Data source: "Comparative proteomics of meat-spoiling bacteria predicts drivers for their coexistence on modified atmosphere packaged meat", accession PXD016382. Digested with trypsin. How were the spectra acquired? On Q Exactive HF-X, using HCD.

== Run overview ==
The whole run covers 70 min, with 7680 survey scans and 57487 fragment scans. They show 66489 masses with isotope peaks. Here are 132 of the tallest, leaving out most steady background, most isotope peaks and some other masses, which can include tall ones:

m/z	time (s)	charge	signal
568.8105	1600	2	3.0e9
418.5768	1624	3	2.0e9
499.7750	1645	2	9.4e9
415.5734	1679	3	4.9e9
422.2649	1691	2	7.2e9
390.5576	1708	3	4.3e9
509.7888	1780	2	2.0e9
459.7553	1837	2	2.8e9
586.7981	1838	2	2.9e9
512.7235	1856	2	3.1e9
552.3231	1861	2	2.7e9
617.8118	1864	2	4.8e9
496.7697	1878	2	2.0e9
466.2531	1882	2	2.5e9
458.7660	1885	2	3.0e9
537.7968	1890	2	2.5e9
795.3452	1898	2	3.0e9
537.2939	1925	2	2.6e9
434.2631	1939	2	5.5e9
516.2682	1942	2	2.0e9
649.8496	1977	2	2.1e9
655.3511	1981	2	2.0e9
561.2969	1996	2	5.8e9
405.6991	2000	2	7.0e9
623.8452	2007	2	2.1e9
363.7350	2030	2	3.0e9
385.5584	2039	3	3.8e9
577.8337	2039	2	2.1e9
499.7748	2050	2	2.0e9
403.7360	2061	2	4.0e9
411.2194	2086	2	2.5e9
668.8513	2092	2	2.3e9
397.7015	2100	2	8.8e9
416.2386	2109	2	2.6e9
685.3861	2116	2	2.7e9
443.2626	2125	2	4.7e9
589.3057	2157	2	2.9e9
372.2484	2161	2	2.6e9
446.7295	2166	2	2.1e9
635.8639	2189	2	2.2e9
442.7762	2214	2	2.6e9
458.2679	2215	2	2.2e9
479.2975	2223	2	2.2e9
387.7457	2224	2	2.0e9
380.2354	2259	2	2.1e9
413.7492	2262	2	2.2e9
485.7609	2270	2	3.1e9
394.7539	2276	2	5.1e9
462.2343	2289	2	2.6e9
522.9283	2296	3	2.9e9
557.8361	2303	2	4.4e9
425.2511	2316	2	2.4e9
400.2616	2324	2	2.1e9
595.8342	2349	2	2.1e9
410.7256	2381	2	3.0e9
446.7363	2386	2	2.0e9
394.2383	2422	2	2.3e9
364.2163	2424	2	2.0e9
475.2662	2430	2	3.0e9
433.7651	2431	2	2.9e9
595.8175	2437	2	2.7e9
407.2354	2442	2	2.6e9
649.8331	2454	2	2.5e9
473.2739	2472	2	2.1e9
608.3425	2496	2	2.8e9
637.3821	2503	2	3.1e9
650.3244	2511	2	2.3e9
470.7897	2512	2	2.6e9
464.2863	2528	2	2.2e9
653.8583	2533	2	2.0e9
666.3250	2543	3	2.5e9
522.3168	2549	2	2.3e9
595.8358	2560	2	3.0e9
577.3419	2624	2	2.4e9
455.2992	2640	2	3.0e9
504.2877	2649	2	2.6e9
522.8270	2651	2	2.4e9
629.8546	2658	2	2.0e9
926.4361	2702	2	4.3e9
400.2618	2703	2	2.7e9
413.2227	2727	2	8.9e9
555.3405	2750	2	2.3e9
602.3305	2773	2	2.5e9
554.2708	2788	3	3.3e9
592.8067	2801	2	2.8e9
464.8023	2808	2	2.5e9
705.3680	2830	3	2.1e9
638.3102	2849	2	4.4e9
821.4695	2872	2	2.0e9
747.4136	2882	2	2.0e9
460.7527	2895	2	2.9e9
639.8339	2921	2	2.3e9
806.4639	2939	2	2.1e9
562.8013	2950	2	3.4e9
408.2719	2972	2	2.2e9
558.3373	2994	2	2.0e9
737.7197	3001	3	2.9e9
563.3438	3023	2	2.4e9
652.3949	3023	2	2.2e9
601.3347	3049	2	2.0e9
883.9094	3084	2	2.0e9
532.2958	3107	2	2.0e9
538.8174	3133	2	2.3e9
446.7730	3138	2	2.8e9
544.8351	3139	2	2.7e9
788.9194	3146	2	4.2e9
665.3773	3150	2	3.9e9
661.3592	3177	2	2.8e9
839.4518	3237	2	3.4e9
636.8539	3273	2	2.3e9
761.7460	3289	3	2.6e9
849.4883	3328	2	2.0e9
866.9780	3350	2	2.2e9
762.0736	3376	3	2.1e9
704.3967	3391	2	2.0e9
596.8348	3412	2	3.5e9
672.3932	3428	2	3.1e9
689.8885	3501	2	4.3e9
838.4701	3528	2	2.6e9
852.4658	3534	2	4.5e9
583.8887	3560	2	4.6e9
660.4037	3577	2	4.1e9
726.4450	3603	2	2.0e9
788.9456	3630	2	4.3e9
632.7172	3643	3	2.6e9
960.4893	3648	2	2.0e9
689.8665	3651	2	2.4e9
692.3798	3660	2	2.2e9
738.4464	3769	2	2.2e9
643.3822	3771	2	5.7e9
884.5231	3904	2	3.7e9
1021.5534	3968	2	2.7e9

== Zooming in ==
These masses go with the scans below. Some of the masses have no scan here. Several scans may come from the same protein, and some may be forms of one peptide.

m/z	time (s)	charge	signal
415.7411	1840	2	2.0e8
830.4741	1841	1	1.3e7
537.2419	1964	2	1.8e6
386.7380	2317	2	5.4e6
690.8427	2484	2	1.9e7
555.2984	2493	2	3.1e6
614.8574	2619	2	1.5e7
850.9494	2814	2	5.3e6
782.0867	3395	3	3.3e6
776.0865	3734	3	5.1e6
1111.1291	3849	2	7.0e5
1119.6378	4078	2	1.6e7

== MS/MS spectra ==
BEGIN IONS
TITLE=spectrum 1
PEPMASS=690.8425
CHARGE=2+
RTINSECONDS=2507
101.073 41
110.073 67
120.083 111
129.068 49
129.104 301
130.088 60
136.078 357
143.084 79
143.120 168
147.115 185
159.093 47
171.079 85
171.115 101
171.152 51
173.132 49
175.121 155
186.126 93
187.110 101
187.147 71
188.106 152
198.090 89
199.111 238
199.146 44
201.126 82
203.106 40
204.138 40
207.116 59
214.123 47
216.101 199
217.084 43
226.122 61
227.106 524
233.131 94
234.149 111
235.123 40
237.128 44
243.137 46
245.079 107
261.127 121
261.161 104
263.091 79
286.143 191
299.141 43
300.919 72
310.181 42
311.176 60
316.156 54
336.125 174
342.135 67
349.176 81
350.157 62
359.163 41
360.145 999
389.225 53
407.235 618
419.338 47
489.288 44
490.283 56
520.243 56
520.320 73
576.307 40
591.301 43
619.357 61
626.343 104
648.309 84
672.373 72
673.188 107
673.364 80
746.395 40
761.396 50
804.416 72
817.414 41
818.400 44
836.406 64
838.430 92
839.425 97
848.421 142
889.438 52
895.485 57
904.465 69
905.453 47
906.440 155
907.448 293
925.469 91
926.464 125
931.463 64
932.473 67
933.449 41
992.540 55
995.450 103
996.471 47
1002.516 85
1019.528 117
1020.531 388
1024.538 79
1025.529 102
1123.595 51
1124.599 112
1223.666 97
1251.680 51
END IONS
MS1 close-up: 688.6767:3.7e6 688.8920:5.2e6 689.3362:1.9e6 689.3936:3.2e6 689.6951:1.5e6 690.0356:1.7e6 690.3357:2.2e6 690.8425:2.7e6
Fragment matches: 136.08 (Imm-Y); 129.10 (y1-H2O); 147.12 (y1); 336.13 (b3); 234.15 (y2); 349.18 (y3); 804.42 (y7); 932.47 (y8); 130.09 (y1-NH3); 905.45 (a8); 933.45 (b8); 101.07 (Imm-Q); 576.31 (y5)
Likeliest peptide: YGDLQLDQVN[Deamidated]SK
Est. probability: 80%
Alternatives: GIDVM[Oxidation]SLQTEDR picked at isotope +1 (prob. 10%)
Another sequence also explains some of the peaks.
Protein: DUF4097 domain-containing protein (CNY62_02700, A0A1D2LT64), if the peptide is right

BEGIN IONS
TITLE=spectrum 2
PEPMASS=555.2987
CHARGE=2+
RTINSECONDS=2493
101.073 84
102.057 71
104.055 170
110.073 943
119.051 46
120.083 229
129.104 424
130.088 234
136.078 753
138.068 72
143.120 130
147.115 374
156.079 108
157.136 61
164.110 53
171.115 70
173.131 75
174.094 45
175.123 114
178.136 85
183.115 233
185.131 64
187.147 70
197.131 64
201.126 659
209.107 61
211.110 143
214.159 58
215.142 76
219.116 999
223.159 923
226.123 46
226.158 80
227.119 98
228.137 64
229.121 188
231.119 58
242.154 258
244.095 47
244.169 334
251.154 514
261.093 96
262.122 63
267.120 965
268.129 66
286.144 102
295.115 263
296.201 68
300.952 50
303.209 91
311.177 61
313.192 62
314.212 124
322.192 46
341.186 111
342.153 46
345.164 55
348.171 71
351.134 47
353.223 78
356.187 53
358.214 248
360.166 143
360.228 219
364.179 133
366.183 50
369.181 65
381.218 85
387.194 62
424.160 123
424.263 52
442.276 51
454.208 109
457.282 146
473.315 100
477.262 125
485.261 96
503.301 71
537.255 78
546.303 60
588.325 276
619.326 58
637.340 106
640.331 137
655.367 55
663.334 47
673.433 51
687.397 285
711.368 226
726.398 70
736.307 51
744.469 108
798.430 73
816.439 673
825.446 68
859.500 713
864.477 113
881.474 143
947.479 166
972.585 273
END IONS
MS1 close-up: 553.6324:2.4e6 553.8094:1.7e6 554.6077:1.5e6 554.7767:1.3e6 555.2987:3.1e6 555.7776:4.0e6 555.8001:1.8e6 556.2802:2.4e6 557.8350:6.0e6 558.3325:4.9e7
Fragment matches: 110.07 (Imm-H); 136.08 (Imm-Y); 201.13 (a2); 242.15 (int GLA); 711.37 (y6); 229.12 (b2); 211.11 (b2-H2O); 881.47 (y8); 640.33 (y5); 364.18 (y3); 477.26 (y4); 156.08 (y1); 286.14 (b3); 227.12 (y2); 485.26 (int AYLH); 381.22 (b4-H2O); 138.07 (y1-H2O); 102.06 (a1); 268.13 (b3-H2O); 209.11 (y2-H2O); 356.19 (y6 2+); 322.19 (int LHA)
Likeliest peptide: EVGLAYLHAH
Est. probability: 90%
Alternatives: none found
Protein: Cellobiose phosphorylase (CNY62_02920, A0A291KDV8)

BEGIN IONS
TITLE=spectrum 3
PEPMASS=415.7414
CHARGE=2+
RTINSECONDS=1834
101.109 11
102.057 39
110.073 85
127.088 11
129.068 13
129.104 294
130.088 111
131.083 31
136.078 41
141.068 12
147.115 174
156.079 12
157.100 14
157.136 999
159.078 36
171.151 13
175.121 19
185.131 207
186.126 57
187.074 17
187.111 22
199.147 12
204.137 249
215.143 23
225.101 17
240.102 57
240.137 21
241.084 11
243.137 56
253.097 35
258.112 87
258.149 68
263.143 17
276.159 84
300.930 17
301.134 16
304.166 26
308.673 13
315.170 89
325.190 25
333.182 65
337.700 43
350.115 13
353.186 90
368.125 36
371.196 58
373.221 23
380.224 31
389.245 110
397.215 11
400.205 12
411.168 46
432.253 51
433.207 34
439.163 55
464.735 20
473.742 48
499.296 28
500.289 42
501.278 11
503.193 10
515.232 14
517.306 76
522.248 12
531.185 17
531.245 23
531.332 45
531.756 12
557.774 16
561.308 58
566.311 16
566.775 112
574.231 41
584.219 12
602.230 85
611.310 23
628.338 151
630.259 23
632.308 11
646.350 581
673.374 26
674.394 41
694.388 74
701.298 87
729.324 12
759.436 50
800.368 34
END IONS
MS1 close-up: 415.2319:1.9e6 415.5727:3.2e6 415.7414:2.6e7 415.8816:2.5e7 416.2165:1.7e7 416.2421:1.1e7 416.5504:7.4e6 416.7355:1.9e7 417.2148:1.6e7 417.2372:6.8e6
Fragment matches: 157.14 (a2); 646.35 (y5); 129.10 (y1-H2O); 185.13 (b2); 147.12 (y1); 628.34 (y5-H2O); 130.09 (y1-NH3); 389.25 (y3); 353.19 (int IEQ-H2O); 258.11 (int EQ); 276.16 (y2); 517.31 (y4); 258.15 (y2-H2O); 371.20 (int IEQ); 240.10 (int EQ-H2O); 243.14 (int IE); 759.44 (y6); 102.06 (Imm-E); 380.22 (y6 2+); 499.30 (y4-H2O); 215.14 (int IE-CO); 101.11 (Imm-K)
Likeliest peptide: AIEQLEK
Est. probability: 99%
Alternatives: none found
Protein: ATP-dependent 6-phosphofructokinase (pfkA, A0A1D2KC71)

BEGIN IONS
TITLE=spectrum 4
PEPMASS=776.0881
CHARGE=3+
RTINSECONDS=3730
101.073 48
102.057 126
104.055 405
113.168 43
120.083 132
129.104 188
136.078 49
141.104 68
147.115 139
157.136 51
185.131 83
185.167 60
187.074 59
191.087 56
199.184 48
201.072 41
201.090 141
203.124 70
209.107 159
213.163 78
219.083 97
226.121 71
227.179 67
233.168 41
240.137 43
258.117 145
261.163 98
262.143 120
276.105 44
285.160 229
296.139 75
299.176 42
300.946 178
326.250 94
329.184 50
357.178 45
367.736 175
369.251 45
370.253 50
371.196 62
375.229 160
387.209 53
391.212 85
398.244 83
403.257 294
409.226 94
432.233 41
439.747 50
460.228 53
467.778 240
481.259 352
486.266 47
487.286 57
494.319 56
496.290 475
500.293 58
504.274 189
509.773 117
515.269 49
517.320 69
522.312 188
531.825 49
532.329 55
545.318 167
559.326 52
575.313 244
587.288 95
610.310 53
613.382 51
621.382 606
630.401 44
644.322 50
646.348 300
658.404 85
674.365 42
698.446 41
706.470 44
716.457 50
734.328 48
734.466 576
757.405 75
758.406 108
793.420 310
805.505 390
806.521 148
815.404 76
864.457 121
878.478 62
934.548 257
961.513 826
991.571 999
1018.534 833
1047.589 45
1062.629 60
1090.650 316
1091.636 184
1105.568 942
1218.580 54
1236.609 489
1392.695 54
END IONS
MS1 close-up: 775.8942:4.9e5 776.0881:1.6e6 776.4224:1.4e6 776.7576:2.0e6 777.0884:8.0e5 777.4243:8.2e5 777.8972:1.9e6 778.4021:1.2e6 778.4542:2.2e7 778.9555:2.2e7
Fragment matches: 991.57 (b10); 1105.57 (y11); 1018.53 (y10); 961.51 (y9); 621.38 (b6); 734.47 (b7); 1236.61 (y12); 496.29 (b10 2+); 104.06 (Imm-M); 805.51 (b8); 481.26 (y9 2+); 1090.65 (b11); 793.42 (y7); 646.35 (y6); 403.26 (b8 2+); 934.55 (b9); 575.31 (y5); 467.78 (b9 2+); 504.27 (y4); 129.10 (y1-H2O); 522.31 (b5); 367.74 (b7 2+); 375.23 (y3); 209.11 (b2); 201.09 (int AE); 147.12 (y1); 120.08 (Imm-F); 102.06 (Imm-E); 864.46 (y8); 262.14 (y2); 509.77 (y10 2+); 219.08 (int MS); 587.29 (int PAFAAE); 409.23 (b4); 326.25 (int IIV); 391.21 (b4-H2O); 185.13 (int LA); 213.16 (int IV); 296.14 (b3); 226.12 (int GPA); 227.18 (int II); 371.20 (int LAEG); 185.17 (int IV-CO); 187.07 (int EG); 487.29 (b10-H2O 2+); 191.09 (int MS-CO); 494.32 (a5); 1392.70 (y14); 387.21 (int PAFA); 157.14 (int LA-CO); 716.46 (b7-H2O); 199.18 (int II-CO); 486.27 (y4-H2O); 276.11 (int MSG); 706.47 (a7); 674.37 (b14-H2O 2+); 201.07 (int MS-H2O)
Likeliest peptide: AHSIIVLAEGVMSGPAFAAELDK
Est. probability: 99%
Alternatives: none found
Protein: ATP-dependent 6-phosphofructokinase (pfkA, A0A1D2KC71)

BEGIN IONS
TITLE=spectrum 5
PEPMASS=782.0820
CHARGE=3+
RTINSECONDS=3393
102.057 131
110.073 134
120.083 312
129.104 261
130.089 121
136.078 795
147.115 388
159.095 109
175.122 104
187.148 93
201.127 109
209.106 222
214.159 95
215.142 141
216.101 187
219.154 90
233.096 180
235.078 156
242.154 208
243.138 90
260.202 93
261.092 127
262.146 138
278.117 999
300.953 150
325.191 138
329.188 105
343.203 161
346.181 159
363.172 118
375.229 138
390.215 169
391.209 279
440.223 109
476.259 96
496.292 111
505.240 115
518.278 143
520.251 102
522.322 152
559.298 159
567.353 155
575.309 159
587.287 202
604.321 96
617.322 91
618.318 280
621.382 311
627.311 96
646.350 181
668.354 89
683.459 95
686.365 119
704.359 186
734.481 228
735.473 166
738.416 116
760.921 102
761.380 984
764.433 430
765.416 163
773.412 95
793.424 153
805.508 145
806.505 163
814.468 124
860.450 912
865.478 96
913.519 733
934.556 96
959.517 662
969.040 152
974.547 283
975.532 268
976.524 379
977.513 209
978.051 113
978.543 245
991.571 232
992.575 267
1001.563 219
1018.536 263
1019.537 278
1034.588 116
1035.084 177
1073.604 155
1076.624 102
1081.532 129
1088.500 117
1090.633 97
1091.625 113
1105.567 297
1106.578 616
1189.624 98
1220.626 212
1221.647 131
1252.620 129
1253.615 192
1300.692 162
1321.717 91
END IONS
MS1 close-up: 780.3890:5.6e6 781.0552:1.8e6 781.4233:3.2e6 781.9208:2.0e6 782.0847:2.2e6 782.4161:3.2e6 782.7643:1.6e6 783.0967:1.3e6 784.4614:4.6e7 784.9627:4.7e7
Fragment matches: 1106.58 (y11 M+1); 147.12 (y1); 120.08 (Imm-F); 621.38 (b6); 1105.57 (y11); 1019.54 (y10 M+1); 992.58 (b10 M+1); 1018.54 (y10); 129.10 (y1-H2O); 991.57 (b10); 209.11 (b2); 646.35 (y6); 806.51 (b8 M+1); 575.31 (y5); 793.42 (y7); 805.51 (b8); 262.15 (y2); 375.23 (y3); 110.07 (Imm-H); 102.06 (Imm-E); 130.09 (y1-NH3); 496.29 (b10 2+); 1090.63 (b11); 934.56 (b9)
Likeliest peptide: AHSIIVLAEGVM[Oxidation]SGPAFAAELDK picked at isotope +2
Est. probability: 99%
Alternatives: none found
Protein: ATP-dependent 6-phosphofructokinase (pfkA, A0A1D2KC71)

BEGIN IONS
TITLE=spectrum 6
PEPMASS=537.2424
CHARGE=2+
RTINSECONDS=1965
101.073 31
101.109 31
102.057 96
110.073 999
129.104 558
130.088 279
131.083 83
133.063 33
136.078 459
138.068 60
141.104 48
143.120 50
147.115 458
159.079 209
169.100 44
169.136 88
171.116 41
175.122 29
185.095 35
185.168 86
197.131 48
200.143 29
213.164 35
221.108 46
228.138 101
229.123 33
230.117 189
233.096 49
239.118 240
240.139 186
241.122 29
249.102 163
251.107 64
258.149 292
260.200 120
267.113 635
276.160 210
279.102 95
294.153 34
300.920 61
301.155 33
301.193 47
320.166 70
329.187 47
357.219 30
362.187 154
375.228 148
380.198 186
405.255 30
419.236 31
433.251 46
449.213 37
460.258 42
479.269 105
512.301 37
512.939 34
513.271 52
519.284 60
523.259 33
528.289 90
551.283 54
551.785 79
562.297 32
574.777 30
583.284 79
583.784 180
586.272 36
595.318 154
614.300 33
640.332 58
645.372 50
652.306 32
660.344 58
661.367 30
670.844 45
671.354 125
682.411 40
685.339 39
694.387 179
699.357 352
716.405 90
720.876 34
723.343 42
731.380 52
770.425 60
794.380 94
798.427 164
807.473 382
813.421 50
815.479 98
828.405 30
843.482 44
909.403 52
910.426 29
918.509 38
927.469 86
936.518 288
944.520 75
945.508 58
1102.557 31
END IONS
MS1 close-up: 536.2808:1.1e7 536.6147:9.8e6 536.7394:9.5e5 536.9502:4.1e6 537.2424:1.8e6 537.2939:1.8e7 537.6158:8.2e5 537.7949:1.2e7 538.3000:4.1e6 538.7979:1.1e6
Fragment matches: 129.10 (y1-H2O); 136.08 (Imm-Y); 147.12 (y1); 130.09 (y1-NH3); 102.06 (Imm-E); 279.10 (b2); 794.38 (y7); 251.11 (a2); 909.40 (y8); 723.34 (y6); 523.26 (y4); 652.31 (y5); 101.11 (Imm-K)
Likeliest peptide: YDAAENFDK picked at isotope +1
Est. probability: 90%
Alternatives: none found
Protein: Cellobiose phosphorylase (CNY62_02920, A0A291KDV8)

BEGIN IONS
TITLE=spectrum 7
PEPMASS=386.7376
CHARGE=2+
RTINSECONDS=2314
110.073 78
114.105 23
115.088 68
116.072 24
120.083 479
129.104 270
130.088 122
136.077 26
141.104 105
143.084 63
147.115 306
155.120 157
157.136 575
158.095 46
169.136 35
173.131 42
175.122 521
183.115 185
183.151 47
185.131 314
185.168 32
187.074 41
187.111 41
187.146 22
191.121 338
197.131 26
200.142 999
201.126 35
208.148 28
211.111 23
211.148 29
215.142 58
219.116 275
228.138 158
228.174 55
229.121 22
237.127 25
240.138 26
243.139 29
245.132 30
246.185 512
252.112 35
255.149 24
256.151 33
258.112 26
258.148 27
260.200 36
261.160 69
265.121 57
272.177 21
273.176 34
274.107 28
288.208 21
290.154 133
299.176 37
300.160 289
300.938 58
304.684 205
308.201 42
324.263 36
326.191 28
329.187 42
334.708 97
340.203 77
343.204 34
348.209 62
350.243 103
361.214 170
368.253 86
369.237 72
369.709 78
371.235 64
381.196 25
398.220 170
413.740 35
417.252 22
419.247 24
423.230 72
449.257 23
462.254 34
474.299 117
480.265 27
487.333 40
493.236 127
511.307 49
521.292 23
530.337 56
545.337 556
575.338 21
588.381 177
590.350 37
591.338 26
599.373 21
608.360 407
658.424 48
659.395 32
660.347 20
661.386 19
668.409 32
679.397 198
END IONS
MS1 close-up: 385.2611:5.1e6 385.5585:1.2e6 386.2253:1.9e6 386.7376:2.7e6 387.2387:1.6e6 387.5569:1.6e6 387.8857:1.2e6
Fragment matches: 200.14 (a2); 545.34 (y5); 246.19 (y2); 147.12 (y1); 300.16 (int AID); 129.10 (y1-H2O); 361.21 (y3); 228.14 (b2); 130.09 (y1-NH3); 474.30 (y4); 228.17 (y2-H2O); 658.42 (y6); 299.18 (b3); 343.20 (y3-H2O); 211.11 (b2-NH3)
Likeliest peptide: NIAIDVK
Est. probability: 99%
Alternatives: none found
Protein: DUF4097 domain-containing protein (CNY62_02700, A0A1D2LT64)

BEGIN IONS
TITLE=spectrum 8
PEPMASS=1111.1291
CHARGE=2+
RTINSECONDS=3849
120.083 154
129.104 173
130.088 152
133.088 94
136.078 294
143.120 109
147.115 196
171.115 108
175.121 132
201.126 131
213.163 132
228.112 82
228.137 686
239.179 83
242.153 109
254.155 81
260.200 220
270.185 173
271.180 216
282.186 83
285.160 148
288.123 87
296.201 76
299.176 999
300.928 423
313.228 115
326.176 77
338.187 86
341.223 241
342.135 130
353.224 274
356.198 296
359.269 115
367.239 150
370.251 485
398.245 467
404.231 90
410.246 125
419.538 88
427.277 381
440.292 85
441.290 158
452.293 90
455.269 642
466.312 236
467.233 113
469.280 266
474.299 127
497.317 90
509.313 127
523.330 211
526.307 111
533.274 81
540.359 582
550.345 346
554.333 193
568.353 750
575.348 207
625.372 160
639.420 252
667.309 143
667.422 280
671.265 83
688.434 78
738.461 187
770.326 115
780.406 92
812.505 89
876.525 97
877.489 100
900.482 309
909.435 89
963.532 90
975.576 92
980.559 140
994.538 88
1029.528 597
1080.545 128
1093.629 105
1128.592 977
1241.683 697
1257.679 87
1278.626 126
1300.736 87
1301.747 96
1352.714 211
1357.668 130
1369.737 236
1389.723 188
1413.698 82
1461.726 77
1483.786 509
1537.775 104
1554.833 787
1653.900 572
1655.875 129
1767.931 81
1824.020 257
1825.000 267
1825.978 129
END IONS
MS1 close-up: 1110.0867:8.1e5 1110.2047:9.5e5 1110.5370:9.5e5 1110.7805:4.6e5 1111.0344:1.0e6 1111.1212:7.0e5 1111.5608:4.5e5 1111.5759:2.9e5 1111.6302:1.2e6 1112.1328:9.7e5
Fragment matches: 299.18 (b4); 1128.59 (y10); 1554.83 (y14); 568.35 (b7); 1241.68 (y11); 228.14 (b3); 455.27 (b6); 1029.53 (y9); 540.36 (a7); 1653.90 (y15); 1483.79 (y13); 370.25 (a5); 398.25 (b5); 550.35 (b7-H2O); 900.48 (y8); 356.20 (int NQI); 667.42 (b8); 341.22 (int QIV); 1369.74 (y12); 260.20 (y2); 271.18 (a4); 1352.71 (y12-NH3); 575.35 (y5); 147.12 (y1); 738.46 (b9); 129.10 (y1-H2O); 270.19 (int VGI); 130.09 (y1-NH3); 285.16 (int VAN); 980.56 (b11); 213.16 (int IV); 474.30 (y4); 359.27 (y3); 143.12 (int GL-CO); 242.15 (int QI); 171.12 (int GL); 963.53 (b11-NH3); 688.43 (y6)
Likeliest peptide: GGLAVGIVANQIVEN[Ammonia-loss]DITDVLK
Est. probability: 75%
Alternatives: something else (prob. 25%)
Protein: ATP-dependent 6-phosphofructokinase (pfkA, A0A1D2KC71), if the peptide is right

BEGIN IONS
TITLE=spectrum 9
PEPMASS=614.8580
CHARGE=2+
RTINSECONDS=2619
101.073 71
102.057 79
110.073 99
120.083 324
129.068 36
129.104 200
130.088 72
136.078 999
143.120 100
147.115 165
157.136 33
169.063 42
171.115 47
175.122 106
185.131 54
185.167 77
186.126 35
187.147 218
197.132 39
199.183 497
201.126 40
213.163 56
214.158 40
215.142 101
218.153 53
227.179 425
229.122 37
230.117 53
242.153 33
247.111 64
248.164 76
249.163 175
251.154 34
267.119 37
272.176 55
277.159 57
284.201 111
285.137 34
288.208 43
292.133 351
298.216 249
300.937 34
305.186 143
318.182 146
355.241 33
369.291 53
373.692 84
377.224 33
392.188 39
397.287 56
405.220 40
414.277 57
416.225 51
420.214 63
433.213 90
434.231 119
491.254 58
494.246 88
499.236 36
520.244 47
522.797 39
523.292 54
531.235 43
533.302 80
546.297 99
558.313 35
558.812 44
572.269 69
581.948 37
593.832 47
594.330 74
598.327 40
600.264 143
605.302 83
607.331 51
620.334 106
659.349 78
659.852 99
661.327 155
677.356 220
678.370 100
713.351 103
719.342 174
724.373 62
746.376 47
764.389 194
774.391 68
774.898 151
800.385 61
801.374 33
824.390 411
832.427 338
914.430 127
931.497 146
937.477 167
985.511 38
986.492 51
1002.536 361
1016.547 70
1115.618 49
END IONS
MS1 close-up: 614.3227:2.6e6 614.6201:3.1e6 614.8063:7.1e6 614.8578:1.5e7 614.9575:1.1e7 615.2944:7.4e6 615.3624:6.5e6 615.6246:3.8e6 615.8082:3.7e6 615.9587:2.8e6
Fragment matches: 199.18 (a2); 227.18 (b2); 1002.54 (y10); 832.43 (y8); 298.22 (b3); 129.10 (y1-H2O); 719.34 (y7); 147.12 (y1); 931.50 (y9); 284.20 (int LAV); 605.30 (y6); 248.16 (y2); 130.09 (y1-NH3); 420.21 (y4); 491.25 (y5); 397.29 (b4); 369.29 (a4); 1115.62 (y11); 558.81 (y11 2+ M+1); 985.51 (y10-NH3); 558.31 (y11 2+)
Likeliest peptide: ILAVLNNAGDTK
Est. probability: 98%
Alternatives: none found
Protein: DUF4097 domain-containing protein (CNY62_02700, A0A1D2LT64)
Probable co-eluting peptide: GAYLYDIDGNK, charge 2, m/z 614.81; its peaks: 129.07 (b2); 292.13 (b3); 318.18 (y3); 405.22 (b4); 433.21 (y4); 546.30 (y5); 661.33 (y6); 824.39 (y7); 937.48 (y8)

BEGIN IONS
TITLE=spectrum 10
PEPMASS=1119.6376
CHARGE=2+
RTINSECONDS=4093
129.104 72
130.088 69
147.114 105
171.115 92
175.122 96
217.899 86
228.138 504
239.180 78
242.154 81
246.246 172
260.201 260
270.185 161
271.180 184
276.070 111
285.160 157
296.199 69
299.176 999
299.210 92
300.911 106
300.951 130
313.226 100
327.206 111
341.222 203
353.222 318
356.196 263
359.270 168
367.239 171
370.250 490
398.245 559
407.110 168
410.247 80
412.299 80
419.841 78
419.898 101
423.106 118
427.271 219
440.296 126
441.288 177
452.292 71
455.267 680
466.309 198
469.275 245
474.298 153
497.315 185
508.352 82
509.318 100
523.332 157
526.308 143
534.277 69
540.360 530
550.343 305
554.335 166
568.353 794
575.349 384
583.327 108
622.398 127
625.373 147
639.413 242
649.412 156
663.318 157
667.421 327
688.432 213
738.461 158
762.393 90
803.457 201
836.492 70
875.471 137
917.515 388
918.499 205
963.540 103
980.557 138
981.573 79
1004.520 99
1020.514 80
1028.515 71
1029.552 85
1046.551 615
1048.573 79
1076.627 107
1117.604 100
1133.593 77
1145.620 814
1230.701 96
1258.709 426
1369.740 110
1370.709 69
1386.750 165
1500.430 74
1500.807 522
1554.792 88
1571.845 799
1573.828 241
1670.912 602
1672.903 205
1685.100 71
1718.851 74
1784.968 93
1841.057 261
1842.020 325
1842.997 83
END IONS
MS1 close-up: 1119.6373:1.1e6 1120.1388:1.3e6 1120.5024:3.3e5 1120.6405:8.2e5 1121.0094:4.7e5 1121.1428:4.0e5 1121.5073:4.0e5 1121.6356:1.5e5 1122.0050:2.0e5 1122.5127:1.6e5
Fragment matches: 299.18 (b4); 1145.62 (y10); 1571.85 (y14); 568.35 (b7); 455.27 (b6); 1046.55 (y9); 1670.91 (y15); 398.25 (b5); 540.36 (a7); 1500.81 (y13); 228.14 (b3); 370.25 (a5); 1258.71 (y11); 917.52 (y8); 575.35 (y5); 667.42 (b8); 550.34 (b7-H2O); 356.20 (int NQI); 260.20 (y2); 427.27 (a6); 688.43 (y6); 341.22 (int QIV); 803.46 (y7); 271.18 (a4); 359.27 (y3); 270.19 (int VGI); 738.46 (b9); 285.16 (int VAN); 649.41 (b8-H2O); 474.30 (y4); 980.56 (b11); 1369.74 (y12-NH3); 1076.63 (b12-NH3); 147.11 (y1); 963.54 (b11-NH3); 171.12 (int GL); 242.15 (int QI); 129.10 (y1-H2O); 130.09 (y1-NH3)
Likeliest peptide: GGLAVGIVANQIVENDITDVLK
Est. probability: 99%
Alternatives: none found
Protein: ATP-dependent 6-phosphofructokinase (pfkA, A0A1D2KC71)
Probable co-eluting peptide: C[Carbamidomethyl]DM[Oxidation]VDDEELLELVEMEVR, charge 2, m/z 1120.50; its peaks: 175.12 (y1); 276.07 (b2); 423.11 (b3); 534.28 (y4); 663.32 (y5); 762.39 (y6); 875.47 (y7); 1004.52 (y8); 1117.60 (y9)

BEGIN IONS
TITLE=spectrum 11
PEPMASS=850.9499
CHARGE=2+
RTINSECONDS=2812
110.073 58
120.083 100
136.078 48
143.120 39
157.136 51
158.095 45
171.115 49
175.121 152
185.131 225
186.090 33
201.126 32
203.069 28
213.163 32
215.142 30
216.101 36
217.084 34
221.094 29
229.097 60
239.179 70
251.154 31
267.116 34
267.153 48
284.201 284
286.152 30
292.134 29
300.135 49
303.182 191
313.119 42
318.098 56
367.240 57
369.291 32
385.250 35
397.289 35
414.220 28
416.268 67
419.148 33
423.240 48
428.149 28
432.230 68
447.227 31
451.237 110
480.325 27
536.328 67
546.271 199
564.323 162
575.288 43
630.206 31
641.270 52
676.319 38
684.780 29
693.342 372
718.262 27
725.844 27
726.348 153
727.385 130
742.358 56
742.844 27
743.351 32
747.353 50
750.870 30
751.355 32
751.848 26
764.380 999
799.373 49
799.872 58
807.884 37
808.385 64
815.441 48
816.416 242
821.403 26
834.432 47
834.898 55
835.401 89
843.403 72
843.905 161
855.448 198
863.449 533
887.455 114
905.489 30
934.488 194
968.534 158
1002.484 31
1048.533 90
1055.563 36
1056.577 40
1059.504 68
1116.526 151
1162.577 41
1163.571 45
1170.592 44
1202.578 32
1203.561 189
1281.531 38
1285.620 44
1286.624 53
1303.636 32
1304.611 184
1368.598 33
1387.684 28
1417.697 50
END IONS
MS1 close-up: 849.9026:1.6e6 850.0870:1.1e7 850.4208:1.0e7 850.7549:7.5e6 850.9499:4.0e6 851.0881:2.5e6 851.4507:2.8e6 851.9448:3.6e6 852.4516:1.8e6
Fragment matches: 284.20 (b3); 816.42 (y8); 185.13 (b2); 1203.56 (y13); 1304.61 (y14); 175.12 (y1); 1116.53 (y12); 887.46 (y9); 1059.50 (y11); 416.27 (y4); 1286.62 (b14 M+1); 157.14 (a2); 1417.70 (y15); 158.10 (y1-NH3); 1170.59 (b13); 1285.62 (b14); 397.29 (b4); 385.25 (int AVLT); 369.29 (a4); 1002.48 (y10); 480.33 (b5-H2O)
Likeliest peptide: IAVLTSGGDAPGMN[Deamidated]AAVR
Est. probability: 95%
Alternatives: none found
Protein: ATP-dependent 6-phosphofructokinase (pfkA, A0A1D2KC71)

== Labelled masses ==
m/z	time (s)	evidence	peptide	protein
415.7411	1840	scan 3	AIEQLEK	pfkA
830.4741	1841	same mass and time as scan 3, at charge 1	AIEQLEK	pfkA
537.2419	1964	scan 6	YDAAENFDK picked at isotope +1	Cellobiose phosphorylase (A0A291KDV8)
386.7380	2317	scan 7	NIAIDVK	DUF4097 domain-containing protein (A0A1D2LT64)
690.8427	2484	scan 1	YGDLQLDQVN[Deamidated]SK (uncertain)	DUF4097 domain-containing protein (A0A1D2LT64), if the peptide is right
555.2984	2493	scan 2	EVGLAYLHAH	Cellobiose phosphorylase (A0A291KDV8)
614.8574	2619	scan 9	ILAVLNNAGDTK	DUF4097 domain-containing protein (A0A1D2LT64)
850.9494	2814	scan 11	IAVLTSGGDAPGMN[Deamidated]AAVR	pfkA
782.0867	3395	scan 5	AHSIIVLAEGVM[Oxidation]SGPAFAAELDK picked at isotope +2	pfkA
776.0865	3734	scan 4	AHSIIVLAEGVMSGPAFAAELDK	pfkA
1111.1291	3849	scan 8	GGLAVGIVANQIVEN[Ammonia-loss]DITDVLK (uncertain)	pfkA, if the peptide is right
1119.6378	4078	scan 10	GGLAVGIVANQIVENDITDVLK	pfkA

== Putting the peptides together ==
- Scans 2 and 6: 2 peptides of Cellobiose phosphorylase (CNY62_02920, A0A291KDV8). These scans cover residues 896-905 and 959-967 of its 1088 residues.
- Scans 3, 4, 5, 10 and 11: 4 peptides of ATP-dependent 6-phosphofructokinase (pfkA, A0A1D2KC71). These scans cover residues 4-21, 85-91, 214-236 and 280-301 of its 319 residues. Scan 8 may belong here too.
- Scans 7 and 9: 2 peptides of DUF4097 domain-containing protein (CNY62_02700, A0A1D2LT64). These scans cover residues 55-61 and 186-197 of its 312 residues. Scan 1 may belong here too.